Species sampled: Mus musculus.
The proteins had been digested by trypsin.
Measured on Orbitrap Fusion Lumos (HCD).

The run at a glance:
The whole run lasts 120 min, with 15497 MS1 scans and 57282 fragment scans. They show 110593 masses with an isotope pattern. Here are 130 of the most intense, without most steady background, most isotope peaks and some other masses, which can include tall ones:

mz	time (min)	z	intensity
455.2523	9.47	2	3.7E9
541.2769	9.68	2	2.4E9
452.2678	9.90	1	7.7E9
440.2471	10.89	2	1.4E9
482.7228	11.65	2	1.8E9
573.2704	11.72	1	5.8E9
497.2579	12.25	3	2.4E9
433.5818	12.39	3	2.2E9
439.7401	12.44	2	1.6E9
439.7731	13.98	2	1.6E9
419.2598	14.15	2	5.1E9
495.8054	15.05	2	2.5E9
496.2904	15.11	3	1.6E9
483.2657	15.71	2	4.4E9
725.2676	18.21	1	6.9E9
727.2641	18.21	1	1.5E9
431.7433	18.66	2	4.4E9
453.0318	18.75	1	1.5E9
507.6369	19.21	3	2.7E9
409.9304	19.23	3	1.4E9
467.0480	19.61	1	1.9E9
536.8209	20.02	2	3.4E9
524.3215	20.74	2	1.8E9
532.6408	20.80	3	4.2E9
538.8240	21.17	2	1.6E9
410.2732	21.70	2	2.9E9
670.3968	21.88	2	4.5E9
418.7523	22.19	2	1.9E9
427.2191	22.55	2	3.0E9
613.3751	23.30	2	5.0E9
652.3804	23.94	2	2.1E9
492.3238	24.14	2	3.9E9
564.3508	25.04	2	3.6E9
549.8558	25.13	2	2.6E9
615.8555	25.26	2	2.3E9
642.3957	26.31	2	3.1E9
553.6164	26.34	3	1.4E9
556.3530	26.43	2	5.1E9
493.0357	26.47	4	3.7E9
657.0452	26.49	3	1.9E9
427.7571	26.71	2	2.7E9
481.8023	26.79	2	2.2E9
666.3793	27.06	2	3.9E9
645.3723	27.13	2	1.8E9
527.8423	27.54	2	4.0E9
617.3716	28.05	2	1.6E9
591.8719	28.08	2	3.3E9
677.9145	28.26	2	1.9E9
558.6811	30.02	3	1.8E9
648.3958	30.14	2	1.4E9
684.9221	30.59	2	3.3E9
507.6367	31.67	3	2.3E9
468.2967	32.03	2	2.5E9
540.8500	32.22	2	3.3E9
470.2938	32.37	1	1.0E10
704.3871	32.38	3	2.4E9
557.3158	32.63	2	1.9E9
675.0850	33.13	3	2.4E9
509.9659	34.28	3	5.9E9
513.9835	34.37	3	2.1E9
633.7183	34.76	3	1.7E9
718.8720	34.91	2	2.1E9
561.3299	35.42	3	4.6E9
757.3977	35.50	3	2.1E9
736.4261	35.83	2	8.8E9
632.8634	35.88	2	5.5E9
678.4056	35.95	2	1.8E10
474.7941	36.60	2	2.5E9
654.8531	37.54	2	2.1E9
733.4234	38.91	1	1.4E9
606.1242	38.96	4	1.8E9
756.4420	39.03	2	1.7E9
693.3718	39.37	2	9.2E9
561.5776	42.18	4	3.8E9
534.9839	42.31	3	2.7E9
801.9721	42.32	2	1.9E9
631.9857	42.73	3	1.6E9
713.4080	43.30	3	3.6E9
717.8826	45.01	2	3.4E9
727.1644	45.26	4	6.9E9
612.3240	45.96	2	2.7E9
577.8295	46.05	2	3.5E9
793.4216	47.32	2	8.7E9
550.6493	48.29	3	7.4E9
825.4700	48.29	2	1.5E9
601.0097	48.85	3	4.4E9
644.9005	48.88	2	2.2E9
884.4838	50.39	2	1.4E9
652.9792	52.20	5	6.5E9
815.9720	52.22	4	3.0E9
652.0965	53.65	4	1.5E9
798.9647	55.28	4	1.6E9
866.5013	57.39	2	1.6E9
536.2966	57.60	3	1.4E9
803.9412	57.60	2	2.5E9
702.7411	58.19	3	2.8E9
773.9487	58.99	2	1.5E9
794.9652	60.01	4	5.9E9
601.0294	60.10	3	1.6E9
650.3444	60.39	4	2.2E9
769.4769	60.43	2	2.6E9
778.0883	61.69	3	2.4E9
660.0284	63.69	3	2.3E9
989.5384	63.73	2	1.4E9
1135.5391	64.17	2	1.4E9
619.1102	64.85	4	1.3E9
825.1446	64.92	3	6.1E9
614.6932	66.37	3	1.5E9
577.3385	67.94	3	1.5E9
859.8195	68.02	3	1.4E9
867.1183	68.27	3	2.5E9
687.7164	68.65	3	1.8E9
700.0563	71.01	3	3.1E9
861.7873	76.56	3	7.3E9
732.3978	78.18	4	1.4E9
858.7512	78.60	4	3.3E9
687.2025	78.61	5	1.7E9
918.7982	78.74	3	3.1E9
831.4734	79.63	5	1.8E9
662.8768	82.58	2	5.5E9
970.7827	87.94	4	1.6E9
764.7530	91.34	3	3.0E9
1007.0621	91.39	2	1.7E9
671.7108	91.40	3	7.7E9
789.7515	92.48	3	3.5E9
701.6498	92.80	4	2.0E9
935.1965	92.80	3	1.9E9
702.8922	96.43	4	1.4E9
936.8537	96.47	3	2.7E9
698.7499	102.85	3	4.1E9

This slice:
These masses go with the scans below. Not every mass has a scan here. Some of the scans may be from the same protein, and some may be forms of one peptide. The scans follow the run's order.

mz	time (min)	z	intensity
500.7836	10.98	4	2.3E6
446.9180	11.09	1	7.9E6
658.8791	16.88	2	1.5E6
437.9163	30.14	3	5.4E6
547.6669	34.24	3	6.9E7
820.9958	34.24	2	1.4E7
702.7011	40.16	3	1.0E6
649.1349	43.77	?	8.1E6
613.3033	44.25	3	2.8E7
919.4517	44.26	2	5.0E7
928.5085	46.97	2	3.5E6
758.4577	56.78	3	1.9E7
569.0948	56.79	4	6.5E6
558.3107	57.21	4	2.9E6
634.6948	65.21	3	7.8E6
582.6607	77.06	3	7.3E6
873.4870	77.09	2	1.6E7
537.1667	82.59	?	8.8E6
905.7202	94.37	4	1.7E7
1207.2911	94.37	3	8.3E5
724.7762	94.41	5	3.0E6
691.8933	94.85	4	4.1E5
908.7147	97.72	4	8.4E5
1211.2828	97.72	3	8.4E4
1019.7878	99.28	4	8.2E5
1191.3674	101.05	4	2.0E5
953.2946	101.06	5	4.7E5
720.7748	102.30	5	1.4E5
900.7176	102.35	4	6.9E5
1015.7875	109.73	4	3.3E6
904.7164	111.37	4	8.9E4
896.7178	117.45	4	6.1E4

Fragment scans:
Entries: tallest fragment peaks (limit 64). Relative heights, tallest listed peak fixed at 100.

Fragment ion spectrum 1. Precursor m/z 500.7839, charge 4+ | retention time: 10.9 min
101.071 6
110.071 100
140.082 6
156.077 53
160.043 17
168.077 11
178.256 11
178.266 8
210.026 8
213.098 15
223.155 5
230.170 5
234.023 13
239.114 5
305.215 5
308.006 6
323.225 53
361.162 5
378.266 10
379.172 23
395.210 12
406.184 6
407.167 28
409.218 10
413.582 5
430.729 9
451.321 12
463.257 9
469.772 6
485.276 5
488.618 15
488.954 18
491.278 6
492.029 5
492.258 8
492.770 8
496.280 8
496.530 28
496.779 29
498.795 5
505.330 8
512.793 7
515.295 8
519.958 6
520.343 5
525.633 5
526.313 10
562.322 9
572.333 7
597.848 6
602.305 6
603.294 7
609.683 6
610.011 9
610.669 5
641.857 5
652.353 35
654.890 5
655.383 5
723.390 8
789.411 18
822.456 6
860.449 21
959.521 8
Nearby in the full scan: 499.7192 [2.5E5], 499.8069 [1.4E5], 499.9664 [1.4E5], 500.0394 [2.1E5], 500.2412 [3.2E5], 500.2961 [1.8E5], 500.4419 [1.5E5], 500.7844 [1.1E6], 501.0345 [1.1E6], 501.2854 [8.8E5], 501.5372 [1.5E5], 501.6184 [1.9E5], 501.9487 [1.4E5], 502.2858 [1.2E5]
Peak assignments: y(1) 156.077, y(2) 213.098, y(4) 409.218, y(6) 652.353, y(7) 789.411, y(7)²⁺ 395.210, y(8) 860.449, y(8)²⁺ 430.729, y(9) 959.521, b(6)-NH3²⁺ 463.257, b(7)-NH3²⁺ 512.793, b(8)-NH3²⁺ 562.322, b(9)-NH3²⁺ 597.848, prec-H2O⁴⁺ 496.280, prec-NH3⁴⁺ 496.530, int(TH) 239.114, immonium Q 101.071, immonium H 110.071, tag ion 305.215, prec-NH3⁴⁺ iso1 496.779
Best hit: (+304.21)-QGTHITVVAHSRPVGH (0.90)
From: Pyruvate dehydrogenase E1 component subunit beta, mitochondrial (Pdhb, Q9D051)

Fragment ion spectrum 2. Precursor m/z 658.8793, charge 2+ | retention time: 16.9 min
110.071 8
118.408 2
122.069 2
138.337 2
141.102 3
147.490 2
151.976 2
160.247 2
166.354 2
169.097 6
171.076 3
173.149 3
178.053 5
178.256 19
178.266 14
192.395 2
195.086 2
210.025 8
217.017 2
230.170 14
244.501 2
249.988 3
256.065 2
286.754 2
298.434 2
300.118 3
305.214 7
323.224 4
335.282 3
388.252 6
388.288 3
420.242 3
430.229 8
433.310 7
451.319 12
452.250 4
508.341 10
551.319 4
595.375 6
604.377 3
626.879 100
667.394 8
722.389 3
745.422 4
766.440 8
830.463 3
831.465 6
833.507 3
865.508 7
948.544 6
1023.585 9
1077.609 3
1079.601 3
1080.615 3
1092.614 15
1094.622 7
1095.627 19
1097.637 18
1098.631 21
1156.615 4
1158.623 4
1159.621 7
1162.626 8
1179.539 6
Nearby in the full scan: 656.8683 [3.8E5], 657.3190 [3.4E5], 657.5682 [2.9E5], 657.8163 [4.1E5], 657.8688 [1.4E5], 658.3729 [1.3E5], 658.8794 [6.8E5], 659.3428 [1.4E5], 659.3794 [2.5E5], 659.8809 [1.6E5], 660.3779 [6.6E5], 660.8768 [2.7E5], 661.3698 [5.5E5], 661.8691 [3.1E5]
Peak assignments: y(1) 451.319, y(2) 508.341, y(3) 595.375, y(5) 766.440, y(6) 865.508, b(1) 452.250, b(2) 551.319, b(4) 722.389, y(1)-H2O 433.310, b(5)-CH4SO 745.422, prec-CH4SO²⁺ 626.879, tag ion 305.214
Best hit: (+304.21)-M(+15.99)VGNSGK(+304.21) (0.90)
From: Protein-L-isoaspartate(D-aspartate) O-methyltransferase (Pcmt1, P23506)

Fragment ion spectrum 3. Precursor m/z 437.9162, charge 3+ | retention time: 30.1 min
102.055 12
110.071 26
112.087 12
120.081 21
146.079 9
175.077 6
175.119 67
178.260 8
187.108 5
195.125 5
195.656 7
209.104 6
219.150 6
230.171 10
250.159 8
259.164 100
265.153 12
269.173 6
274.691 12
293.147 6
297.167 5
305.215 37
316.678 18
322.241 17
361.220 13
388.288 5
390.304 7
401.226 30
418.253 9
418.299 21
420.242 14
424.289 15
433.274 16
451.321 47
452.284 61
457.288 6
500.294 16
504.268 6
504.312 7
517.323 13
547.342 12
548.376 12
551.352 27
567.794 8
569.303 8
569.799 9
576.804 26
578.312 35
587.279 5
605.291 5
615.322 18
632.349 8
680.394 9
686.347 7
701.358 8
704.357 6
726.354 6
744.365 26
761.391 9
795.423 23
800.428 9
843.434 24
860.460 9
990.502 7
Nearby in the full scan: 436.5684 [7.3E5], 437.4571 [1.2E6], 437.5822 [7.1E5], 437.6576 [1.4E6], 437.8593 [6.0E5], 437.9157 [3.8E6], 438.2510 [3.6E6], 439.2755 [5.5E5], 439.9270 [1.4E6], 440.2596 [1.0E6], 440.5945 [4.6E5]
Peak assignments: y(1) 175.119, y(3) 418.253, y(4) 517.323, y(4)²⁺ 259.164, y(5) 632.349, y(5)²⁺ 316.678, y(6) 761.391, y(7) 860.460, b(1) 452.284, b(2) 551.352, b(3) 680.394, b(4) 795.423, y(3)-NH3 401.226, y(4)-NH3 500.294, y(4)-H2O²⁺ 250.159, y(5)-NH3 615.322, y(6)-NH3 744.365, y(7)-NH3 843.434, a(1) 424.289, int(VS) 187.108, immonium E 102.055, immonium R-NH3 112.087, immonium F 120.081, tag ion 305.215
Best hit: (+304.21)-FVEDVSRR (0.99)
From: Collagen alpha-2(VI) chain (Col6a2, Q02788)

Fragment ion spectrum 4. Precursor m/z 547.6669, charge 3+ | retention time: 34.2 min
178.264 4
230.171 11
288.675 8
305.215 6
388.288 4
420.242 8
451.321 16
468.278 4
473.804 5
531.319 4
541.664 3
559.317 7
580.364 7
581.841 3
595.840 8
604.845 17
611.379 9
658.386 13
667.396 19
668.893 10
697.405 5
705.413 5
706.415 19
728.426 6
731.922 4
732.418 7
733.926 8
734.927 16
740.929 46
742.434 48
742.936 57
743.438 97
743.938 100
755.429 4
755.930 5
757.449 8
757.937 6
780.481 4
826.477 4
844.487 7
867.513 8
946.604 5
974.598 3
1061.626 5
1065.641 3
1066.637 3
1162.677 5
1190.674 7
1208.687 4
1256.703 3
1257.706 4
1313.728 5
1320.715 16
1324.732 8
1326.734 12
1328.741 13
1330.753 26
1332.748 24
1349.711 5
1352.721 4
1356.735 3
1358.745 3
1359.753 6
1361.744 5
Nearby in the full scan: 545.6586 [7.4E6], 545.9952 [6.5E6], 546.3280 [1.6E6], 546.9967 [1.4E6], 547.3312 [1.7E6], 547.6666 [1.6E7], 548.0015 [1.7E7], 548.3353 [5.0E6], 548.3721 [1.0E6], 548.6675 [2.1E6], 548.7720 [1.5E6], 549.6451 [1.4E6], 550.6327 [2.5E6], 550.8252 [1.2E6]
Peak assignments: y(1) 451.321, y(2) 580.364, y(3) 667.396, y(4) 780.481, y(5) 867.513, y(7) 1065.641, y(8)²⁺ 611.379, b(1) 420.242, b(2)²⁺ 288.675, b(6) 974.598, b(7) 1061.626, b(7)²⁺ 531.319, b(8) 1190.674, b(8)²⁺ 595.840, b(2)-NH3 559.317, b(3)-NH3 658.386, b(4)-NH3 757.449, b(5)-NH3 844.487, a(6) 946.604, a(8) 1162.677, prec-H2O³⁺ 541.664, tag ion 305.215, y(7) iso1 1066.637
Best hit: (+304.21)-DRVVSLSEK(+304.21) (0.99)
From: Calsequestrin-2 (Casq2, O09161)

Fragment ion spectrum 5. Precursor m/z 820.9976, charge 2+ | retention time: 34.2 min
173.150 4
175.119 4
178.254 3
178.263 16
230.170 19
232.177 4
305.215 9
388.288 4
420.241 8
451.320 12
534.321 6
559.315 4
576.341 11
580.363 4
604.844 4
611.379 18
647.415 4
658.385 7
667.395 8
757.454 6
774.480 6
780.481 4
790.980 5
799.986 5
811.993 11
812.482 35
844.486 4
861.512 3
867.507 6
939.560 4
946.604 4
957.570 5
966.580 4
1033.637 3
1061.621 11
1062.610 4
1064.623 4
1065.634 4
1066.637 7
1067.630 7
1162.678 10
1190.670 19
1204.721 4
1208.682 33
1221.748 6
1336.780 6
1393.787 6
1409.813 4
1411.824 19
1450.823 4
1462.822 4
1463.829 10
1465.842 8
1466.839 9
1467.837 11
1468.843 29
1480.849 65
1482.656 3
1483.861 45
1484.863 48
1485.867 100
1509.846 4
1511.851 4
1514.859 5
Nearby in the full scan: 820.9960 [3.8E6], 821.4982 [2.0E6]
The same neutral mass as scan 4, at another charge and at about the same time. Recurring here: that scan's b(7), b(8), y(1), y(2), y(3), y(4), y(5) and y(8)²⁺.
Peak assignments: y(1) 451.320, y(2) 580.363, y(3) 667.395, y(4) 780.481, y(5) 867.507, y(6) 966.580, y(8) 1221.748, y(8)²⁺ 611.379, b(1) 420.241, b(2) 576.341, b(4) 774.480, b(5) 861.512, b(7) 1061.621, b(8) 1190.670, y(8)-NH3 1204.721, b(2)-NH3 559.315, b(3)-NH3 658.385, b(4)-NH3 757.454, b(5)-NH3 844.486, b(6)-NH3 957.570, a(3) 647.415, a(7) 1033.637, a(8) 1162.678, prec-H2O²⁺ 811.993, prec-NH3²⁺ 812.482, tag ion 305.215
Best hit: (+304.21)-DRVVSLSEK(+304.21) (0.99)
From: Calsequestrin-2 (Casq2, O09161)

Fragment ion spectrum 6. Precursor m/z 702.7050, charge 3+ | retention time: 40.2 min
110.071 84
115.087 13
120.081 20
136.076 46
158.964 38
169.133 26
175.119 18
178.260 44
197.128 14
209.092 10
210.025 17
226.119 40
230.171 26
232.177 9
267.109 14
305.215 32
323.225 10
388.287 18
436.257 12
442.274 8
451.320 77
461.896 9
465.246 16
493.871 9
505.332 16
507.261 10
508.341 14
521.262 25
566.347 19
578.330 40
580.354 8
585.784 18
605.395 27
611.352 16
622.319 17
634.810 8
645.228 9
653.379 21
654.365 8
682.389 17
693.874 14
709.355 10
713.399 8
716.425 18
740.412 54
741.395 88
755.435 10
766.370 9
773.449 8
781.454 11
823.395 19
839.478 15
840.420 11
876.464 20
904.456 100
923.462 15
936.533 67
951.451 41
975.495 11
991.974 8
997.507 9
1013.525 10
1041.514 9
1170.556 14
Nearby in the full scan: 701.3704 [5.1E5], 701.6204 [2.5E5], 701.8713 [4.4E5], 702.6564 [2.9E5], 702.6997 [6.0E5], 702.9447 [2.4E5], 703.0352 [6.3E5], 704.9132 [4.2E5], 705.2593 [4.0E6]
Peak assignments: y(1) 451.320, y(2) 566.347, y(3) 653.379, y(4) 740.412, y(5) 839.478, y(6) 936.533, b(1) 465.246, b(2) 578.330, b(3) 741.395, b(4) 904.456, b(5) 1041.514, b(5)²⁺ 521.262, b(6) 1170.556, b(6)²⁺ 585.784, a(3) 713.399, a(4) 876.464, a(5) 1013.525, int(PV-CO) 169.133, int(PV) 197.128, int(HE) 267.109, immonium H 110.071, immonium Y 136.076, tag ion 305.215
Best hit: (+304.21)-C(+57.02)LYYHEPVSSDK(+304.21) (0.90)
From: Calsequestrin-2 (Casq2, O09161)

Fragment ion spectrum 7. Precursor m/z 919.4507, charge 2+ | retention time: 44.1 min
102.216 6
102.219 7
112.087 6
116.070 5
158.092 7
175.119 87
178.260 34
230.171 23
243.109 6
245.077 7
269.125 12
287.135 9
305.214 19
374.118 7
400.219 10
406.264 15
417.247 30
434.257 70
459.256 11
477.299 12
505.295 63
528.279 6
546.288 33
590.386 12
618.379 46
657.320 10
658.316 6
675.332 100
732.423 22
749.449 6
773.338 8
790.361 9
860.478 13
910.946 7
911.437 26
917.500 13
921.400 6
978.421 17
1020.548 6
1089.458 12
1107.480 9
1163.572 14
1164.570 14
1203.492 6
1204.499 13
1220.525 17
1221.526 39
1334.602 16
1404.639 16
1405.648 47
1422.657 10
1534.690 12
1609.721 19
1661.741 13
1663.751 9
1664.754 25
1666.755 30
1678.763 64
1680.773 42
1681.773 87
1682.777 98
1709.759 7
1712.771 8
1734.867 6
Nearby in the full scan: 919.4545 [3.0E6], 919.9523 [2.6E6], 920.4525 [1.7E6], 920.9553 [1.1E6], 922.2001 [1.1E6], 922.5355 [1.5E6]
Peak assignments: y(1) 175.119, y(3) 417.247, y(4) 546.288, y(5) 675.332, y(6) 790.361, y(7) 921.400, y(8) 978.421, y(10) 1220.525, y(12) 1404.639, b(1) 434.257, b(2) 505.295, b(3) 618.379, b(4) 732.423, b(5) 860.478, b(6) 917.500, b(8) 1163.572, y(1)-NH3 158.092, y(2)-NH3 287.135, y(3)-NH3 400.219, y(4)-H2O 528.279, y(5)-H2O 657.320, y(6)-NH3 773.338, y(9)-NH3 1089.458, y(10)-NH3 1203.492, a(1) 406.264, a(2) 477.299, a(3) 590.386, prec-NH3²⁺ 910.946, int(NQ) 243.109, int(DE) 245.077, int(DEE) 374.118, immonium R-NH3 112.087, tag ion 305.214, b(8) iso1 1164.570
Best hit: (+304.21)-EAINQGMDEELER (0.99)
From: Pyruvate dehydrogenase E1 component subunit beta, mitochondrial (Pdhb, Q9D051)

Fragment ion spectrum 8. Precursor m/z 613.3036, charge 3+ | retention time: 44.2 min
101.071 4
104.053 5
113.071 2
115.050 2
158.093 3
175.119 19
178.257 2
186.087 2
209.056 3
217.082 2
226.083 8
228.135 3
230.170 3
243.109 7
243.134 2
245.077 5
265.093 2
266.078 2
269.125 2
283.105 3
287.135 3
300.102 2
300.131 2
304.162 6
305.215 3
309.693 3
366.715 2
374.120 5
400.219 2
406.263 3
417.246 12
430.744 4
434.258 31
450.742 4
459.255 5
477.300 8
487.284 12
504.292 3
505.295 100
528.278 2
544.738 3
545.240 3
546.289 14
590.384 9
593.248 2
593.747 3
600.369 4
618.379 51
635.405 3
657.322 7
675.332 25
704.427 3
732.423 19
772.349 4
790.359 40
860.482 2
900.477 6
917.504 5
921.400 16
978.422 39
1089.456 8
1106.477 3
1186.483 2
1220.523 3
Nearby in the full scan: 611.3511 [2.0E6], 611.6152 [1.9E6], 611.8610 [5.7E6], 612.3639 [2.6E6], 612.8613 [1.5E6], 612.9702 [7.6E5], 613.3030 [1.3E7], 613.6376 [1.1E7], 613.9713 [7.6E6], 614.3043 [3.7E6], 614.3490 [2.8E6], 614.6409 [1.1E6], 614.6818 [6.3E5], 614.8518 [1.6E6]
The same neutral mass as scan 7, in a different charge state and at about the same time. The peaks in common include scan 7's y(1), y(3), y(4), y(5), y(6), y(7), y(8) and y(10).
Peak assignments: y(1) 175.119, y(2) 304.162, y(3) 417.246, y(4) 546.289, y(5) 675.332, y(6) 790.359, y(7) 921.400, y(8) 978.422, y(9) 1106.477, y(10) 1220.523, b(1) 434.258, b(2) 505.295, b(3) 618.379, b(4) 732.423, b(5) 860.482, b(6) 917.504, y(1)-NH3 158.093, y(2)-NH3 287.135, y(3)-NH3 400.219, y(4)-H2O 528.278, y(5)-H2O 657.322, y(6)-H2O 772.349, y(9)-NH3 1089.456, y(9)-H2O²⁺ 544.738, b(2)-H2O 487.284, b(3)-H2O 600.369, b(6)-NH3 900.477, a(1) 406.263, a(2) 477.300, a(3) 590.384, a(4) 704.427, int(QG) 186.087, int(DE-CO) 217.082, int(IN) 228.135, int(NQ) 243.109, int(EL) 243.134, int(DE) 245.077, int(NQG) 300.131, int(DEE) 374.120, immonium Q 101.071, immonium M 104.053, tag ion 305.215, y(9)-H2O²⁺ iso1 545.240
Best hit: (+304.21)-EAINQGMDEELER (0.99)
From: Pyruvate dehydrogenase E1 component subunit beta, mitochondrial (Pdhb, Q9D051)

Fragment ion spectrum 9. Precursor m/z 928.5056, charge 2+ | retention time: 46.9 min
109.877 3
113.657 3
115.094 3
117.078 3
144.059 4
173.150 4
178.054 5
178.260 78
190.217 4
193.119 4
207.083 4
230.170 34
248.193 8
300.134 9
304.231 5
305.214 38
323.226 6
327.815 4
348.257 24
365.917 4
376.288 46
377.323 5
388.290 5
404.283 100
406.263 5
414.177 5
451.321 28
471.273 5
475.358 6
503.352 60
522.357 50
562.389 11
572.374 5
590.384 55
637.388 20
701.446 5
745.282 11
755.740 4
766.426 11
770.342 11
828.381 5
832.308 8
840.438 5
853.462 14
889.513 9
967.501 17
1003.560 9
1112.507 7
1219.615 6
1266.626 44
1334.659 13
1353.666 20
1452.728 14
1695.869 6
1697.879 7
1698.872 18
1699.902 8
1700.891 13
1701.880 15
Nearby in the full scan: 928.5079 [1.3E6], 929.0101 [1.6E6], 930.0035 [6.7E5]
Peak assignments: y(1) 451.321, y(2) 522.357, y(3) 637.388, y(4) 766.426, y(5) 853.462, y(6) 967.501, y(8) 1266.626, y(9) 1353.666, y(10) 1452.728, b(1) 404.283, b(2) 503.352, b(3) 590.384, b(5) 889.513, b(6) 1003.560, b(8) 1219.615, b(9) 1334.659, b(3)-H2O 572.374, a(1) 376.288, a(2) 475.358, a(3) 562.389, int(PW(+15.99)) 300.134, int(PW(+15.99)N) 414.177, int(PW(+15.99)NSED) 745.282, tag ion 305.214
Best hit: (+304.21)-VVSPW(+15.99)NSEDAK(+304.21) (0.55); (+304.21)-VVSP(+15.99)WNSEDAK(+304.21) (0.20)
Localization is not certain.
From: Pyruvate dehydrogenase E1 component subunit beta, mitochondrial (Pdhb, Q9D051), if the peptide is right

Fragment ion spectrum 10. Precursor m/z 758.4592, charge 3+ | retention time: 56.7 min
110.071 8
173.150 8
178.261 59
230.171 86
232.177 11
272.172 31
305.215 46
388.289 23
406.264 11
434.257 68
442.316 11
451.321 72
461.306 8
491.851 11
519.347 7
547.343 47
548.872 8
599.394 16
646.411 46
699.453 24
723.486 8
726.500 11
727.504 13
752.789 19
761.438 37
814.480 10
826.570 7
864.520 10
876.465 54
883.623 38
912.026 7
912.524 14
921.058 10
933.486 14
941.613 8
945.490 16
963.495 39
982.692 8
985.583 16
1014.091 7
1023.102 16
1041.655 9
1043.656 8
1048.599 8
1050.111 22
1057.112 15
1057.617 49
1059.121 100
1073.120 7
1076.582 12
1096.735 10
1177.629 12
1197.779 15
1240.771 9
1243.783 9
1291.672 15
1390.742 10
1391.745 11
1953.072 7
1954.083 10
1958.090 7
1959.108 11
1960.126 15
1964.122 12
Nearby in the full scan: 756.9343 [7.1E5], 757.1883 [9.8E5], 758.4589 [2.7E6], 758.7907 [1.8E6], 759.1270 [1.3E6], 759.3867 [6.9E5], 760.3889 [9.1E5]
Peak assignments: y(1) 451.321, y(2) 883.623, y(2)²⁺ 442.316, y(3) 982.692, y(3)²⁺ 491.851, y(4) 1096.735, y(4)²⁺ 548.872, y(5) 1197.779, y(5)²⁺ 599.394, y(7)²⁺ 699.453, y(9)²⁺ 814.480, b(1) 434.257, b(2) 547.343, b(3) 646.411, b(4) 761.438, b(5) 876.465, b(6) 963.495, b(7) 1076.582, b(8) 1177.629, b(9) 1291.672, b(10) 1390.742, b(11)²⁺ 912.026, b(6)-H2O 945.490, a(1) 406.264, a(2) 519.347, prec-NH3³⁺ 752.789, tag ion 305.215, b(11)²⁺ iso1 912.524, b(10) iso1 1391.745
Best hit: (+304.21)-ELVDDSITNVK(+304.21)K(+304.21) (0.99)
From: Protein-L-isoaspartate(D-aspartate) O-methyltransferase (Pcmt1, P23506)

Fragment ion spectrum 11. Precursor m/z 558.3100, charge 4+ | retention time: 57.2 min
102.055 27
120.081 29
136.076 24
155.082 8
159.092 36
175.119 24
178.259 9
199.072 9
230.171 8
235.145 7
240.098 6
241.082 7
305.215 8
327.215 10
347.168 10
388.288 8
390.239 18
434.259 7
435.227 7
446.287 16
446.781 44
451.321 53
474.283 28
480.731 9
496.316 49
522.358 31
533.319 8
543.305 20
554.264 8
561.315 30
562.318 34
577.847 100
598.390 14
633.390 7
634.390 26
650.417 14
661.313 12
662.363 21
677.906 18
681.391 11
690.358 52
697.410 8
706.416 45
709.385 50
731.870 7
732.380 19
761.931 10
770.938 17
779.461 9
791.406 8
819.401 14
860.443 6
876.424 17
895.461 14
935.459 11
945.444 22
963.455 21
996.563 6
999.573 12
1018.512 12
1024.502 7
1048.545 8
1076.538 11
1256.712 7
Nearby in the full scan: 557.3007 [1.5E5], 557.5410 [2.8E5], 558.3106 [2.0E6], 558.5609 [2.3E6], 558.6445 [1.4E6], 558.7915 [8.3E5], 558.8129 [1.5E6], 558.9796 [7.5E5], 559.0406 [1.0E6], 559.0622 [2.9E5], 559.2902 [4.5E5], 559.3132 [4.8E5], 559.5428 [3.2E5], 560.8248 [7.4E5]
Peak assignments: y(1) 175.119, y(3) 347.168, y(4)²⁺ 390.239, y(5)²⁺ 446.781, y(6)²⁺ 496.316, y(7)²⁺ 577.847, y(8)²⁺ 634.390, y(9)²⁺ 677.906, y(10)²⁺ 706.416, y(11)²⁺ 770.938, b(3) 327.215, b(4) 474.283, b(5) 561.315, b(6) 690.358, b(7) 819.401, b(8) 876.424, b(9) 963.455, b(10) 1076.538, y(10)-H2O²⁺ 697.410, y(11)-H2O²⁺ 761.931, b(5)-H2O 543.305, b(9)-H2O 945.444, a(4) 446.287, a(5) 533.319, a(6) 662.363, a(7) 791.406, a(9) 935.459, a(10) 1048.545, immonium E 102.055, immonium F 120.081, immonium Y 136.076, tag ion 305.215
Best hit: RLGFSEEGSLYVLK(+304.21)GDR (0.99)
From: Calsequestrin-2 (Casq2, O09161)

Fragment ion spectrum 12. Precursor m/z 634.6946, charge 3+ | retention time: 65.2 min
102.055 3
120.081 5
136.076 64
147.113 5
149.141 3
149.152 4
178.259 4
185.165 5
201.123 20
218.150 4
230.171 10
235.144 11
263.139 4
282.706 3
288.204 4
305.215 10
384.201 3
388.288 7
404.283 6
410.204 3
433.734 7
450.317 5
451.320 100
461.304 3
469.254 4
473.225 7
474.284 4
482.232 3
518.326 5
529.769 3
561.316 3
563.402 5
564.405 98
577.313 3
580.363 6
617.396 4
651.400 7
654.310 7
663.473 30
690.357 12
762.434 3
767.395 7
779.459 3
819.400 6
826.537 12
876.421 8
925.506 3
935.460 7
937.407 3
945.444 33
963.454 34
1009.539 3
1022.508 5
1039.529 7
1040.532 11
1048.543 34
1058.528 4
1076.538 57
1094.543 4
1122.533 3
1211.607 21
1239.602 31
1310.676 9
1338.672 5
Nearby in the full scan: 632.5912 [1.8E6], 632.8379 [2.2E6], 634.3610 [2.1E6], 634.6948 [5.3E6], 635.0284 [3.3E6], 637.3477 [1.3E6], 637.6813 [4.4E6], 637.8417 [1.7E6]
Against scan 11, the neutral mass is about 328.15 Da lighter. Recurring here: scan 11's b(4), b(5), b(6), b(7), b(8), b(9) and b(10). Moved by the same mass, divided by the ion's charge: that scan's y(5)²⁺ to 282.706 (y(2)²⁺ here).
Peak assignments: y(1) 451.320, y(2) 564.405, y(2)²⁺ 282.706, y(3) 663.473, y(4) 826.537, b(4) 474.284, b(5) 561.316, b(6) 690.357, b(7) 819.400, b(7)²⁺ 410.204, b(8) 876.421, b(9) 963.454, b(9)²⁺ 482.232, b(10) 1076.538, b(11) 1239.602, b(12) 1338.672, b(9)-H2O 945.444, b(9)-H2O²⁺ 473.225, b(10)-H2O 1058.528, b(10)-H2O²⁺ 529.769, a(9) 935.460, a(10) 1048.543, a(11) 1211.607, a(12) 1310.676, int(SL) 201.123, int(YV-CO) 235.144, int(YV) 263.139, immonium E 102.055, immonium F 120.081, immonium Y 136.076, tag ion 305.215
Best hit: RLGFSEEGSLYVLK(+304.21) (0.99)
From: Calsequestrin-2 (Casq2, O09161)

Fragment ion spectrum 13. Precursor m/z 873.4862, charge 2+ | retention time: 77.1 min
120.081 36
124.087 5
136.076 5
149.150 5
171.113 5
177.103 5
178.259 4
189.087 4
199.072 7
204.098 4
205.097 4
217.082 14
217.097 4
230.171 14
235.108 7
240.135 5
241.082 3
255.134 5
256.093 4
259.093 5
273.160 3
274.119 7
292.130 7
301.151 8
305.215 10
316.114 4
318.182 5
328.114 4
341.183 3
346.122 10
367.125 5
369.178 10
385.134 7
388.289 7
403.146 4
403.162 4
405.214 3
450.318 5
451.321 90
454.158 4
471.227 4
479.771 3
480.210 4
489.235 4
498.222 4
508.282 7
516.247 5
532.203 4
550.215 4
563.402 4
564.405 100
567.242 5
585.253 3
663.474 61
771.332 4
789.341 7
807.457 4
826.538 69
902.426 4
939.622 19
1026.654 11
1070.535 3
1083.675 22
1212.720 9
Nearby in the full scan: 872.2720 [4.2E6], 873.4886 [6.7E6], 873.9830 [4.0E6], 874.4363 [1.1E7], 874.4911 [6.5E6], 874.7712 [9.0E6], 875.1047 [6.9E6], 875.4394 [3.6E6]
Against scan 12, this peptide measures about 156.10 Da lighter. The peaks in common include that scan's y(1), y(2), y(3) and y(4). Shifted by that mass: scan 12's b(4) to 318.182 (b(3) here), b(5) to 405.214 (b(4) here).
Peak assignments: y(1) 451.321, y(2) 564.405, y(3) 663.474, y(4) 826.538, y(5) 939.622, y(6) 1026.654, y(7) 1083.675, y(8) 1212.720, b(2) 171.113, b(3) 318.182, b(4) 405.214, b(5)-H2O 516.247, b(8)-H2O 789.341, b(9)-H2O 902.426, int(GF-CO) 177.103, int(SE-CO) 189.087, int(SE-H2O) 199.072, int(GF) 205.097, int(SE) 217.082, int(FS-H2O) 217.097, int(FS) 235.108, int(EE-H2O) 241.082, int(EE) 259.093, int(GFS-H2O) 274.119, int(GFS) 292.130, int(EEG) 316.114, int(SEE-H2O) 328.114, int(SEE) 346.122, int(SEEG) 403.146, immonium F 120.081, immonium Y 136.076, tag ion 305.215
Best hit: LGFSEEGSLYVLK(+304.21) (0.99)
From: Calsequestrin-2 (Casq2, O09161)

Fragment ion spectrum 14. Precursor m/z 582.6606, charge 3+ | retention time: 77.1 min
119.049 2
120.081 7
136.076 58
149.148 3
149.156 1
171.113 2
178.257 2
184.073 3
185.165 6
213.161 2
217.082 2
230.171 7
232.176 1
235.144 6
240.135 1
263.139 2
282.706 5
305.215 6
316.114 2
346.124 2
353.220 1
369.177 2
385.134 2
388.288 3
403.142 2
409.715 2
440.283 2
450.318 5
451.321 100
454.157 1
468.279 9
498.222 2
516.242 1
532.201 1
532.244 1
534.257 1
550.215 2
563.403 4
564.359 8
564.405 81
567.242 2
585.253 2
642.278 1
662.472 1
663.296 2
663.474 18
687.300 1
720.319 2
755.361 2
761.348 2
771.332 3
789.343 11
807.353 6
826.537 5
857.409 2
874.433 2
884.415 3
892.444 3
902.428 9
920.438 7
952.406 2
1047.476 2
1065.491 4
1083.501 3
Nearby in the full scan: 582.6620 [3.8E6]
The same neutral mass as scan 13, at another charge and at about the same time. The peaks in common include scan 13's b(2), y(1), y(2), y(3) and y(4).
Peak assignments: y(1) 451.321, y(2) 564.405, y(2)²⁺ 282.706, y(3) 663.474, y(4) 826.537, b(2) 171.113, b(5) 534.257, b(6) 663.296, b(7) 720.319, b(8) 807.353, b(9) 920.438, b(10) 1083.501, b(5)-H2O 516.242, b(8)-H2O 789.343, b(9)-H2O 902.428, b(10)-H2O 1065.491, a(9) 892.444, int(VL-CO) 185.165, int(VL) 213.161, int(SE) 217.082, int(YV-CO) 235.144, int(YV) 263.139, int(EEG) 316.114, int(SEE) 346.124, immonium F 120.081, immonium Y 136.076, tag ion 305.215
Best hit: LGFSEEGSLYVLK(+304.21) (0.99)
From: Calsequestrin-2 (Casq2, O09161)

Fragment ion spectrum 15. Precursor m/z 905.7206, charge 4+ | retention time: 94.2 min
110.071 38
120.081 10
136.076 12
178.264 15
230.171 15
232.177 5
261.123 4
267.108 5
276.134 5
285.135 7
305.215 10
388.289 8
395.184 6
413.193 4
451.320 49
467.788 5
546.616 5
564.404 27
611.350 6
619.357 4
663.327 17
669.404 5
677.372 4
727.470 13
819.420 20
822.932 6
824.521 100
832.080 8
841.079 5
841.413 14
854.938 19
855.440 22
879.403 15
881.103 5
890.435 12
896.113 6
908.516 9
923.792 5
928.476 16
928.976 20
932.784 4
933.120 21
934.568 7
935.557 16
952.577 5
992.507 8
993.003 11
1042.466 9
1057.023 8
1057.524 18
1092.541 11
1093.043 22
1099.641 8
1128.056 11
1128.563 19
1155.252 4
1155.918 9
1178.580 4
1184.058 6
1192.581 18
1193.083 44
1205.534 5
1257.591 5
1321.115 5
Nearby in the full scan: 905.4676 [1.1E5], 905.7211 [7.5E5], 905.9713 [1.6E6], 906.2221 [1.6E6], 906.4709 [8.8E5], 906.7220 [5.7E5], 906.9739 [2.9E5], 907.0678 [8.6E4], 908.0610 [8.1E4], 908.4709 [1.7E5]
Peak assignments: y(1) 451.320, y(2) 564.404, y(3) 727.470, y(4) 824.521, y(5) 952.577, y(6) 1099.641, b(3) 663.327, b(5) 879.403, b(6) 1042.466, b(7) 1205.534, b(8)²⁺ 819.420, b(9)²⁺ 854.938, b(10)²⁺ 928.476, b(11)²⁺ 992.507, b(12)²⁺ 1057.023, b(13)²⁺ 1092.541, b(14)²⁺ 1128.056, b(15)²⁺ 1192.581, b(16)³⁺ 841.079, b(18)³⁺ 932.784, y(5)-NH3 935.557, b(15)-NH3²⁺ 1184.058, int(PY) 261.123, int(EH) 267.108, int(FQ) 276.134, int(HF) 285.135, int(HFQ) 413.193, immonium H 110.071, immonium F 120.081, immonium Y 136.076, tag ion 305.215, b(16)³⁺ iso1 841.413, b(9)²⁺ iso1 855.440, b(10)²⁺ iso1 928.976, b(11)²⁺ iso1 993.003, b(12)²⁺ iso1 1057.524, b(13)²⁺ iso1 1093.043, b(14)²⁺ iso1 1128.563, b(15)²⁺ iso1 1193.083
Best hit: (+304.21)-NEDSEYYK(+304.21)AFQEAAEHFQPYIK(+304.21) (0.99)
From: Calsequestrin-2 (Casq2, O09161)

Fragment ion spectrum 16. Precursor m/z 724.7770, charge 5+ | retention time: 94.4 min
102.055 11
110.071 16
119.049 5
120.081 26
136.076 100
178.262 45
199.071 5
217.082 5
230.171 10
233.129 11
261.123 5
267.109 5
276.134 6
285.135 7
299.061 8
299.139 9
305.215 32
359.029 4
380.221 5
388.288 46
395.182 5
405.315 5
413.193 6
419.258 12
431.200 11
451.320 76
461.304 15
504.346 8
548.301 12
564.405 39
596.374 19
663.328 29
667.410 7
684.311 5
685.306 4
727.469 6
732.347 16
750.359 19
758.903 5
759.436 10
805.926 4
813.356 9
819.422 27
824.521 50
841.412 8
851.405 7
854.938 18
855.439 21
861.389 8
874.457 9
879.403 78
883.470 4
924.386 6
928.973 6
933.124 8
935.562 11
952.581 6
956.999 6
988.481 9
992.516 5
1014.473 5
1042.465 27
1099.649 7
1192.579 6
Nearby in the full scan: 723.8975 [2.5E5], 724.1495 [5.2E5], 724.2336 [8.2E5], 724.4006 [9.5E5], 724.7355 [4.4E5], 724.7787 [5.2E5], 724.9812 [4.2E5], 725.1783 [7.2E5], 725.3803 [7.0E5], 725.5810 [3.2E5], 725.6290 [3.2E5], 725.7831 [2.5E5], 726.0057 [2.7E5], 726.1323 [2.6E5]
The same neutral mass as scan 15, at another charge and at about the same time. The peaks in common include scan 15's b(9)²⁺, b(15)²⁺, y(1), y(2), y(3), y(4), y(5) and y(6).
Peak assignments: y(1) 451.320, y(2) 564.405, y(3) 727.469, y(4) 824.521, y(5) 952.581, y(6) 1099.649, b(1) 419.258, b(2) 548.301, b(3) 663.328, b(4) 750.359, b(5) 879.403, b(6) 1042.465, b(8)²⁺ 819.422, b(9)²⁺ 854.938, b(15)²⁺ 1192.579, y(5)-NH3 935.562, y(12)-NH3²⁺ 874.457, b(4)-H2O 732.347, b(5)-H2O 861.389, a(5) 851.405, a(6) 1014.473, int(SE-H2O) 199.071, int(SE) 217.082, int(PY-CO) 233.129, int(PY) 261.123, int(EH) 267.109, int(FQ) 276.134, int(HF) 285.135, int(HFQ) 413.193, int(K(+304.21)A) 504.346, int(YK(+304.21)) 596.374, int(YK(+304.21)A) 667.410, int(YYK(+304.21)) 759.436, immonium E 102.055, immonium H 110.071, immonium F 120.081, immonium Y 136.076, tag ion 305.215, b(9)²⁺ iso1 855.439
Best hit: (+304.21)-NEDSEYYK(+304.21)AFQEAAEHFQPYIK(+304.21) (0.99)
From: Calsequestrin-2 (Casq2, O09161)

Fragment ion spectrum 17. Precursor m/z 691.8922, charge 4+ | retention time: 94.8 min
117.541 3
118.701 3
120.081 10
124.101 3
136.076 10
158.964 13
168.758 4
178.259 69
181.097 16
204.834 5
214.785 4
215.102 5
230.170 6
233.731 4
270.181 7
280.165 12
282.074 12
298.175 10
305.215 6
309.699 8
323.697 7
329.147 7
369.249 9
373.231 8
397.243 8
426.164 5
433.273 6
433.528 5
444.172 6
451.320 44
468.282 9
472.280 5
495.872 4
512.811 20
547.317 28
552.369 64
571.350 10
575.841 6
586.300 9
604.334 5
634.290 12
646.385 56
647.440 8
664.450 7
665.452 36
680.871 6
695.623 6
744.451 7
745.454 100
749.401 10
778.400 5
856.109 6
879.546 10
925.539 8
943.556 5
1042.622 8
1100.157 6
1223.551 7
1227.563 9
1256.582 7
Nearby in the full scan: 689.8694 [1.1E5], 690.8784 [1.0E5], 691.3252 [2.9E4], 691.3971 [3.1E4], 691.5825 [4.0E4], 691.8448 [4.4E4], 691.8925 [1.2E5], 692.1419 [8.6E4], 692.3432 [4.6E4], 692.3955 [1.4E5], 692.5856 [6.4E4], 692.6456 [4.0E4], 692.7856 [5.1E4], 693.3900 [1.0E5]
Peak assignments: y(1) 451.320, y(2) 552.369, y(3) 665.452, y(5) 879.546, b(1) 433.273, b(2) 547.317, b(3) 646.385, b(4) 745.454, b(6) 943.556, b(7) 1042.622, y(3)-H2O 647.440, y(8)-NH3²⁺ 604.334, b(6)-H2O 925.539, int(DV) 215.102, int(VVA) 270.181, int(VPT-H2O) 280.165, int(VPT) 298.175, int(VGGD) 329.147, int(VVAV) 369.249, int(VVPT) 397.243, int(PTVVA) 468.282, tag ion 305.215
Best hit: (+304.21)-QNVVPTVVAVGGDVDMDVLTK(+304.21) (0.99)
From: Collagen alpha-2(VI) chain (Col6a2, Q02788)

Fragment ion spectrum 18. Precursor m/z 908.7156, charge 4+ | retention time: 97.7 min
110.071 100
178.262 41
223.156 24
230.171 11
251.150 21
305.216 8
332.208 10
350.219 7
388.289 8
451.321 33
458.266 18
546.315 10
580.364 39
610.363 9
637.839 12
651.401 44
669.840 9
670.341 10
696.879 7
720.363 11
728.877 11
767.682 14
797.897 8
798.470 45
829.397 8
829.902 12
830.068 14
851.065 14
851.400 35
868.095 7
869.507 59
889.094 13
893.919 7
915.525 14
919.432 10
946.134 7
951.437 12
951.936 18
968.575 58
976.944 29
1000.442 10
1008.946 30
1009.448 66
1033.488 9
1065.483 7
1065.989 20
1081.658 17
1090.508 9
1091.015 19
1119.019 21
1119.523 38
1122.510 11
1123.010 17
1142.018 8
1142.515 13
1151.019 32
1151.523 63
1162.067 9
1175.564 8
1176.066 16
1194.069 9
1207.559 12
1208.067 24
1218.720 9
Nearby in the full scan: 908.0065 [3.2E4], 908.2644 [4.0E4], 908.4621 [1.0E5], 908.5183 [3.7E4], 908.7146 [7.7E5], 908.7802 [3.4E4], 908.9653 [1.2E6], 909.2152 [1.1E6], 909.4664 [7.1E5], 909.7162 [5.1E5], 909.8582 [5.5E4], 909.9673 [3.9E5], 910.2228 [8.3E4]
Peak assignments: y(1) 451.321, y(2) 580.364, y(3) 651.401, y(4) 798.470, y(5) 869.507, y(6) 968.575, y(7) 1081.658, y(8) 1218.720, b(5) 915.525, b(5)²⁺ 458.266, b(8)²⁺ 669.840, b(9)²⁺ 720.363, b(10)²⁺ 829.397, b(11)²⁺ 893.919, b(12)²⁺ 951.437, b(13)²⁺ 1008.946, b(14)²⁺ 1065.483, b(15)²⁺ 1122.510, b(16)²⁺ 1151.019, b(17)²⁺ 1207.559, b(18)³⁺ 851.065, b(13)-NH3²⁺ 1000.442, b(16)-H2O²⁺ 1142.018, b(16)-NH3²⁺ 1142.515, int(IH-CO) 223.156, int(IH) 251.150, int(HIV) 350.219, immonium H 110.071, tag ion 305.216, b(8)²⁺ iso1 670.341, b(10)²⁺ iso1 829.902, b(18)³⁺ iso1 851.400, b(12)²⁺ iso1 951.936, b(13)²⁺ iso1 1009.448, b(15)²⁺ iso1 1123.010, b(16)²⁺ iso1 1151.523, b(17)²⁺ iso1 1208.067
Best hit: (+304.21)-LRPEDM(+15.99)FETW(+31.99)EDDLNGIHIVAFAEK(+304.21) (0.90)
From: Calsequestrin-2 (Casq2, O09161)

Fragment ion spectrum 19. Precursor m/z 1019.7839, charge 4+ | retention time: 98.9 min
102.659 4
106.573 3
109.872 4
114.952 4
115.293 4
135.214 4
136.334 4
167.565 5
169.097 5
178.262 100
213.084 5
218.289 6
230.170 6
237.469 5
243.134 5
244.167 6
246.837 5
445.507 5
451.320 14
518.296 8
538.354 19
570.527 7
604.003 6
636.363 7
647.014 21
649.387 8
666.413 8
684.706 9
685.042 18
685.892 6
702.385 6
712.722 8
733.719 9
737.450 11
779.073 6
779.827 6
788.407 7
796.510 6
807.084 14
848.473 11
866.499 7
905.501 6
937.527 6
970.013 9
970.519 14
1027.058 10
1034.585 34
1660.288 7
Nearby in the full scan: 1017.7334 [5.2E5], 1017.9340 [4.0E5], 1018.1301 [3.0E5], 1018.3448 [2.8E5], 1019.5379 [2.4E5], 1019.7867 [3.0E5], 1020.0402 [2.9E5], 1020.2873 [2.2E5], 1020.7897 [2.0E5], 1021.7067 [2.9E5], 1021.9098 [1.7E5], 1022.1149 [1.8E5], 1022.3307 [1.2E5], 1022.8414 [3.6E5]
Peak assignments: y(1) 451.320, y(2) 538.354, y(3) 666.413, y(4) 737.450, y(5) 866.499, y(6) 937.527, y(7) 1034.585, b(9)²⁺ 636.363, b(10)²⁺ 685.892, y(3)-NH3 649.387
Best hit: (+304.21)-SAIRDNNPVVM(+15.99)LENELM(+15.99)YGVAFELPAEAQSK(+304.21) (0.90)
From: Pyruvate dehydrogenase E1 component subunit beta, mitochondrial (Pdhb, Q9D051)

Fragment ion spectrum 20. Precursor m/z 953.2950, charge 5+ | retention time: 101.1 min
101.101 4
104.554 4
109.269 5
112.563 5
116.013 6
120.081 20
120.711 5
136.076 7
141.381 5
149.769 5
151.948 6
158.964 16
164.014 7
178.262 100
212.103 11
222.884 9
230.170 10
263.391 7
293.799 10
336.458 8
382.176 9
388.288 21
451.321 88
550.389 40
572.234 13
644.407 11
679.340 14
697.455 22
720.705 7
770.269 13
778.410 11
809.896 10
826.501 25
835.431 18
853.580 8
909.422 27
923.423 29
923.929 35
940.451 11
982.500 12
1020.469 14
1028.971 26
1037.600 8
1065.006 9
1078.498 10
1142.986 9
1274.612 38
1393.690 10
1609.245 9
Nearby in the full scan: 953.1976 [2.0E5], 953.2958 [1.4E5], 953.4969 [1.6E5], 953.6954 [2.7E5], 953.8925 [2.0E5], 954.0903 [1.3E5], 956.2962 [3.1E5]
Peak assignments: y(1) 451.321, y(2) 550.389, y(3) 697.455, y(4) 826.501, b(3) 679.340, b(4) 778.410, b(5) 835.431, b(6) 982.500, b(8) 1274.612, int(PNK(+304.21)) 644.407, immonium F 120.081, immonium Y 136.076
Best hit: (+304.21)-MNEVGFYEPFM(+15.99)DEPNVIPNK(+304.21)PYTEEELVEFVK(+304.21) (0.90)
From: Calsequestrin-2 (Casq2, O09161)

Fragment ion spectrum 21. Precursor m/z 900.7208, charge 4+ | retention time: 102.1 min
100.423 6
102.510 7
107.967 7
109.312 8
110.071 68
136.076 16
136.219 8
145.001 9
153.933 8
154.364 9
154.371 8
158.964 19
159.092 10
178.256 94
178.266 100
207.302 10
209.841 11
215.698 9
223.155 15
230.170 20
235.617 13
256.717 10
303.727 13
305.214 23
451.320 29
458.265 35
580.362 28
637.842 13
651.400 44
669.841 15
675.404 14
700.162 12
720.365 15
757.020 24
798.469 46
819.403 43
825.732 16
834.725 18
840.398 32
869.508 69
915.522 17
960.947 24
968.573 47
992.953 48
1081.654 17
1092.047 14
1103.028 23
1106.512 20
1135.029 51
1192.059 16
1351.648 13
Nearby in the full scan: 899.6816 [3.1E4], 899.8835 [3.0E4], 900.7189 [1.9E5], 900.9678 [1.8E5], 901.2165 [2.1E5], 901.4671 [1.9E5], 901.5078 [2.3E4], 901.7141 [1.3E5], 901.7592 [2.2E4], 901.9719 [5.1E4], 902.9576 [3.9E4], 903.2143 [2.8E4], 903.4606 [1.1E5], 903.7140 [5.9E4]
Compared with scan 18, this peptide measures about 31.98 Da lighter. Shared peaks include that scan's b(9)²⁺, y(1), y(2), y(3), y(4), y(5), y(6) and y(7). Moved by the same mass, divided by the ion's charge: scan 18's b(13)²⁺ to 992.953, b(15)²⁺ to 1106.512, b(16)²⁺ to 1135.029, b(18)³⁺ to 840.398.
Peak assignments: y(1) 451.320, y(2) 580.362, y(3) 651.400, y(4) 798.469, y(5) 869.508, y(6) 968.573, y(7) 1081.654, b(5) 915.522, b(5)²⁺ 458.265, b(8)²⁺ 669.841, b(9)²⁺ 720.365, b(13)²⁺ 992.953, b(15)²⁺ 1106.512, b(16)²⁺ 1135.029, b(18)³⁺ 840.398, immonium H 110.071, immonium W 159.092, tag ion 305.214
Best hit: (+304.21)-LRPEDM(+15.99)FETWEDDLNGIHIVAFAEK(+304.21) (0.90)
From: Calsequestrin-2 (Casq2, O09161)

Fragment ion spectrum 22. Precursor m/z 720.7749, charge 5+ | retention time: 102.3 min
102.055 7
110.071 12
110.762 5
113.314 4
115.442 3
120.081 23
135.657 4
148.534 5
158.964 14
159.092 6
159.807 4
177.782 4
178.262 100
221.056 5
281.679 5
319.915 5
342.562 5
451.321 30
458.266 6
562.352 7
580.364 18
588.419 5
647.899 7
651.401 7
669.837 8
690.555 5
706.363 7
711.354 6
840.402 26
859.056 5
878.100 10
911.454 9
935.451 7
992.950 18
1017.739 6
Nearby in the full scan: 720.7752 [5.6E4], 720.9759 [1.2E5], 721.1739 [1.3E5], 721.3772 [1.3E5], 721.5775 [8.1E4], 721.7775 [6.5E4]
Same neutral mass as scan 21, at another charge and at about the same time. The peaks in common include that scan's b(5)²⁺, b(8)²⁺, b(13)²⁺, b(18)³⁺, y(1), y(2) and y(3).
Peak assignments: y(1) 451.321, y(2) 580.364, y(3) 651.401, b(5)²⁺ 458.266, b(8)²⁺ 669.837, b(13)²⁺ 992.950, b(18)³⁺ 840.402, b(19)³⁺ 878.100, y(2)-H2O 562.352, y(2)-H2O²⁺ 281.679, b(9)-H2O²⁺ 711.354, immonium E 102.055, immonium H 110.071, immonium F 120.081, immonium W 159.092
Best hit: (+304.21)-LRPEDM(+15.99)FETWEDDLNGIHIVAFAEK(+304.21) (0.90)
From: Calsequestrin-2 (Casq2, O09161)

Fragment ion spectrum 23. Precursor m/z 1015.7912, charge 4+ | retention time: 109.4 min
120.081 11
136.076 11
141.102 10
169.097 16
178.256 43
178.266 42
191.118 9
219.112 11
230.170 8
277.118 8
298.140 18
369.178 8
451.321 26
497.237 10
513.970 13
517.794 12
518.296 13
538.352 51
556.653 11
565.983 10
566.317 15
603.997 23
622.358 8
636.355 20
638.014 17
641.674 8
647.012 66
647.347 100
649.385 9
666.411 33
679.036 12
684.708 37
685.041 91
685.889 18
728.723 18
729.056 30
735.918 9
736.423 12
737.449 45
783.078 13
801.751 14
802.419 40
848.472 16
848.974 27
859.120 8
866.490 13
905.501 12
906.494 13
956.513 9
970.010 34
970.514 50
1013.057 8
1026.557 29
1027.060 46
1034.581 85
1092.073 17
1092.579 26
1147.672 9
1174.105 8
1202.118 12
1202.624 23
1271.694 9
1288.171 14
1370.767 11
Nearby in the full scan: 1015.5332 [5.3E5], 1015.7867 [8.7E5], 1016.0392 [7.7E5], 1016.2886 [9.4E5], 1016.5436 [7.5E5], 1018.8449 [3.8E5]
Peak assignments: y(1) 451.321, y(2) 538.352, y(3) 666.411, y(4) 737.449, y(5) 866.490, y(7) 1034.581, y(7)²⁺ 517.794, y(8) 1147.672, b(9) 1271.694, b(9)²⁺ 636.355, b(10) 1370.767, b(10)²⁺ 685.889, y(3)-NH3 649.385, y(5)-H2O 848.472, int(PAE) 298.140, int(PAEA) 369.178, int(PAEAQ) 497.237, immonium F 120.081, immonium Y 136.076, y(7)²⁺ iso1 518.296
Best hit: (+304.21)-SAIRDNNPVVMLENELM(+15.99)YGVAFELPAEAQSK(+304.21) (0.50); (+304.21)-SAIRDNNPVVM(+15.99)LENELMYGVAFELPAEAQSK(+304.21) (0.40)
Localization is not certain.
From: Pyruvate dehydrogenase E1 component subunit beta, mitochondrial (Pdhb, Q9D051)

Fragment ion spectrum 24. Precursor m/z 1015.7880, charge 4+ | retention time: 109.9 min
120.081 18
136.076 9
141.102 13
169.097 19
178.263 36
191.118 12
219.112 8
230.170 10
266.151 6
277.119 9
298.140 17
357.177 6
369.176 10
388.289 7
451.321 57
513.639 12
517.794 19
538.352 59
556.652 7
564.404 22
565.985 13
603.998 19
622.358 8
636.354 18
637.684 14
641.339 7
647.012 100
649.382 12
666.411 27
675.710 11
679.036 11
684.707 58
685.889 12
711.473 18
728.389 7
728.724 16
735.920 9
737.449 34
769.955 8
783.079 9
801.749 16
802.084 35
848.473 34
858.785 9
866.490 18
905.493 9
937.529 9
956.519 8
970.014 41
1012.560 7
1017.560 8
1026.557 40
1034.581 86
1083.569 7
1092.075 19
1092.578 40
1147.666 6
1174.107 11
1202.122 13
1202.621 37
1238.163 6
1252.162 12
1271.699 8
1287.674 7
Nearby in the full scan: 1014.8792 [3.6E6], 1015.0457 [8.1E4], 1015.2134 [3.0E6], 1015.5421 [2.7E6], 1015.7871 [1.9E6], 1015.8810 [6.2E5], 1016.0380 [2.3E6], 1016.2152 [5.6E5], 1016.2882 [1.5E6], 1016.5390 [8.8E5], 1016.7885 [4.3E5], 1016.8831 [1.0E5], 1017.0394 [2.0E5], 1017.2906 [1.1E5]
Peak assignments: y(1) 451.321, y(2) 538.352, y(3) 666.411, y(4) 737.449, y(5) 866.490, y(6) 937.529, y(7) 1034.581, y(7)²⁺ 517.794, y(8) 1147.666, b(9) 1271.699, b(9)²⁺ 636.354, b(10)²⁺ 685.889, y(3)-NH3 649.382, y(5)-H2O 848.473, y(7)-NH3 1017.560, int(PAE) 298.140, int(LEN) 357.177, int(PAEA) 369.176, immonium F 120.081, immonium Y 136.076
Best hit: (+304.21)-SAIRDNNPVVMLENELM(+15.99)YGVAFELPAEAQSK(+304.21) (0.45); (+304.21)-SAIRDNNPVVM(+15.99)LENELMYGVAFELPAEAQSK(+304.21) (0.45)
Localization is not certain.
From: Pyruvate dehydrogenase E1 component subunit beta, mitochondrial (Pdhb, Q9D051)

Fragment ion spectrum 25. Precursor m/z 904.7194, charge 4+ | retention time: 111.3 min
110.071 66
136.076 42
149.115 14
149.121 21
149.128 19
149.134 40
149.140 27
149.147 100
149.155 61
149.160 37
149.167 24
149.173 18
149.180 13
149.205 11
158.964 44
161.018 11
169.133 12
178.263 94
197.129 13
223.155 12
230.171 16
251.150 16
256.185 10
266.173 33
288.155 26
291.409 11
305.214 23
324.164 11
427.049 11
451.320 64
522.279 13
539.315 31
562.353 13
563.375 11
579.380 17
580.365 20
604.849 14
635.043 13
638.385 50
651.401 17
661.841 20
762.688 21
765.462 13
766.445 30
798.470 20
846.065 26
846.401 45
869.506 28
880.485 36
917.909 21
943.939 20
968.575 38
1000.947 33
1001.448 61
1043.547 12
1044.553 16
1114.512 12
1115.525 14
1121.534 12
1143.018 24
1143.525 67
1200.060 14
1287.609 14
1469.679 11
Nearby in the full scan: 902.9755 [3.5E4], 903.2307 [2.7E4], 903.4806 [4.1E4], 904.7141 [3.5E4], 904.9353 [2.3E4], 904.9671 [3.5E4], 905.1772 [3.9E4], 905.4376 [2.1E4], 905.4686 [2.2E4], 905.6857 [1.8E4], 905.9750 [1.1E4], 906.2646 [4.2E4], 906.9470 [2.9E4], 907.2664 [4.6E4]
Peak assignments: y(1) 451.320, y(2) 580.365, y(3) 651.401, y(4) 798.470, y(5) 869.506, y(6) 968.575, b(8)²⁺ 661.841, b(13)²⁺ 1000.947, b(15)²⁺ 1114.512, b(16)²⁺ 1143.018, y(2)-H2O 562.353, immonium H 110.071, tag ion 305.214, b(13)²⁺ iso1 1001.448
Best hit: (+304.21)-LRPEDMFETW(+31.99)EDDLNGIHIVAFAEK(+304.21) (0.35)
From: Calsequestrin-2 (Casq2, O09161), if the peptide is right

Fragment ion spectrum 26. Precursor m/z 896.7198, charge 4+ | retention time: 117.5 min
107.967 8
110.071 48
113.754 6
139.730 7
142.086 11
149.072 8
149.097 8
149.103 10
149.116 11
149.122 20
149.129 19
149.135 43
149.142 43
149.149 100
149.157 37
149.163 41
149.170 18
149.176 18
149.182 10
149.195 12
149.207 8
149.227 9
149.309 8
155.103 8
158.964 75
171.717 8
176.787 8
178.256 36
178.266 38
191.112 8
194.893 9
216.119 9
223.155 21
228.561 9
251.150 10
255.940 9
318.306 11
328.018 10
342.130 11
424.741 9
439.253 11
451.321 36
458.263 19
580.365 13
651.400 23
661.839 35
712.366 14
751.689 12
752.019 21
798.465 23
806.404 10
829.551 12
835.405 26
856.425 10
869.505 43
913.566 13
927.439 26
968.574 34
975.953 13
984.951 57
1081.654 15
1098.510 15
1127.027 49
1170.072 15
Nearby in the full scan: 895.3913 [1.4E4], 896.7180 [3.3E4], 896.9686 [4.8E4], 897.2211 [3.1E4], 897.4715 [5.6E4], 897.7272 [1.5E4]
Relative to scan 22, the neutral mass is about 15.99 Da lighter. Shared peaks include that scan's b(5)²⁺, y(1), y(2) and y(3). Moved by the same mass, divided by the ion's charge: scan 22's b(8)²⁺ to 661.839, b(13)²⁺ to 984.951.
Peak assignments: y(1) 451.321, y(2) 580.365, y(3) 651.400, y(4) 798.465, y(5) 869.505, y(6) 968.574, y(7) 1081.654, b(5)²⁺ 458.263, b(8)²⁺ 661.839, b(9)²⁺ 712.366, b(12)²⁺ 927.439, b(13)²⁺ 984.951, b(15)²⁺ 1098.510, b(16)²⁺ 1127.027, b(13)-H2O²⁺ 975.953, int(PED) 342.130, immonium H 110.071
Best hit: (+304.21)-LRPEDMFETWEDDLNGIHIVAFAEK(+304.21) (0.99)
From: Calsequestrin-2 (Casq2, O09161)

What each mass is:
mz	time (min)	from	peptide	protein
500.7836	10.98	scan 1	(+304.21)-QGTHITVVAHSRPVGH	Pdhb
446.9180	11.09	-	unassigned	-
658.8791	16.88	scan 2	(+304.21)-M(+15.99)VGNSGK(+304.21)	Pcmt1
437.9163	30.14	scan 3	(+304.21)-FVEDVSRR	Col6a2
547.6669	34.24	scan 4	(+304.21)-DRVVSLSEK(+304.21)	Casq2
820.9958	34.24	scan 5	(+304.21)-DRVVSLSEK(+304.21)	Casq2
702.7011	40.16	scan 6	(+304.21)-C(+57.02)LYYHEPVSSDK(+304.21)	Casq2
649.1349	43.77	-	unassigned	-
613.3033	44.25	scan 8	(+304.21)-EAINQGMDEELER	Pdhb
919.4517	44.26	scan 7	(+304.21)-EAINQGMDEELER	Pdhb
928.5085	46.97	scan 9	(+304.21)-VVSPW(+15.99)NSEDAK(+304.21) (uncertain)	Pdhb, if the peptide is right
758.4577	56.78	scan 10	(+304.21)-ELVDDSITNVK(+304.21)K(+304.21)	Pcmt1
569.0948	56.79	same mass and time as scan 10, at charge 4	(+304.21)-ELVDDSITNVK(+304.21)K(+304.21)	Pcmt1
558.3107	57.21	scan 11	RLGFSEEGSLYVLK(+304.21)GDR	Casq2
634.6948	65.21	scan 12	RLGFSEEGSLYVLK(+304.21)	Casq2
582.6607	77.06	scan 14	LGFSEEGSLYVLK(+304.21)	Casq2
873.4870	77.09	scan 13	LGFSEEGSLYVLK(+304.21)	Casq2
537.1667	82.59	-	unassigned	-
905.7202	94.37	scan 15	(+304.21)-NEDSEYYK(+304.21)AFQEAAEHFQPYIK(+304.21)	Casq2
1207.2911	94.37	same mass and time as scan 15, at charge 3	(+304.21)-NEDSEYYK(+304.21)AFQEAAEHFQPYIK(+304.21)	Casq2
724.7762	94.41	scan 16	(+304.21)-NEDSEYYK(+304.21)AFQEAAEHFQPYIK(+304.21)	Casq2
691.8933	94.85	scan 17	(+304.21)-QNVVPTVVAVGGDVDMDVLTK(+304.21)	Col6a2
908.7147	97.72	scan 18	(+304.21)-LRPEDM(+15.99)FETW(+31.99)EDDLNGIHIVAFAEK(+304.21)	Casq2
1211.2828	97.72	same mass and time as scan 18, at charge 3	(+304.21)-LRPEDM(+15.99)FETW(+31.99)EDDLNGIHIVAFAEK(+304.21)	Casq2
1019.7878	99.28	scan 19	(+304.21)-SAIRDNNPVVM(+15.99)LENELM(+15.99)YGVAFELPAEAQSK(+304.21)	Pdhb
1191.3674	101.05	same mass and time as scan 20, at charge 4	(+304.21)-MNEVGFYEPFM(+15.99)DEPNVIPNK(+304.21)PYTEEELVEFVK(+304.21)	Casq2
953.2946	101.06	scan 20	(+304.21)-MNEVGFYEPFM(+15.99)DEPNVIPNK(+304.21)PYTEEELVEFVK(+304.21)	Casq2
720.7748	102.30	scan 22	(+304.21)-LRPEDM(+15.99)FETWEDDLNGIHIVAFAEK(+304.21)	Casq2
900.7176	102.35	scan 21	(+304.21)-LRPEDM(+15.99)FETWEDDLNGIHIVAFAEK(+304.21)	Casq2
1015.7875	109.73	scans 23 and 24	(+304.21)-SAIRDNNPVVMLENELM(+15.99)YGVAFELPAEAQSK(+304.21) (site uncertain)	Pdhb
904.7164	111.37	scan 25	(+304.21)-LRPEDMFETW(+31.99)EDDLNGIHIVAFAEK(+304.21) (only a guess)	Casq2, if the peptide is right
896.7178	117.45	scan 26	(+304.21)-LRPEDMFETWEDDLNGIHIVAFAEK(+304.21)	Casq2

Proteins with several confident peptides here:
- Scans 1, 7, 8, 19, 23 and 24: 3 peptides of Pyruvate dehydrogenase E1 component subunit beta, mitochondrial (Pdhb, Q9D051). These scans cover residues 37-49, 189-219 and 233-248 of its 359 residues. Scan 9 may belong here too.
- Scans 2 and 10: 2 peptides of Protein-L-isoaspartate(D-aspartate) O-methyltransferase (Pcmt1, P23506). These scans cover residues 99-105 and 114-125 of its 227 residues.
- Scans 3 and 17: 2 peptides of Collagen alpha-2(VI) chain (Col6a2, Q02788). These scans cover residues 870-877 and 982-1002 of its 1034 residues.
- Scans 4, 5, 6, 11, 12, 13, 14, 15, 16, 18, 20, 21, 22 and 26: 8 peptides of Calsequestrin-2 (Casq2, O09161). These scans cover residues 32-40, 53-64, 105-121, 173-194, 211-242 and 252-276 of its 415 residues. Scan 25 may belong here too.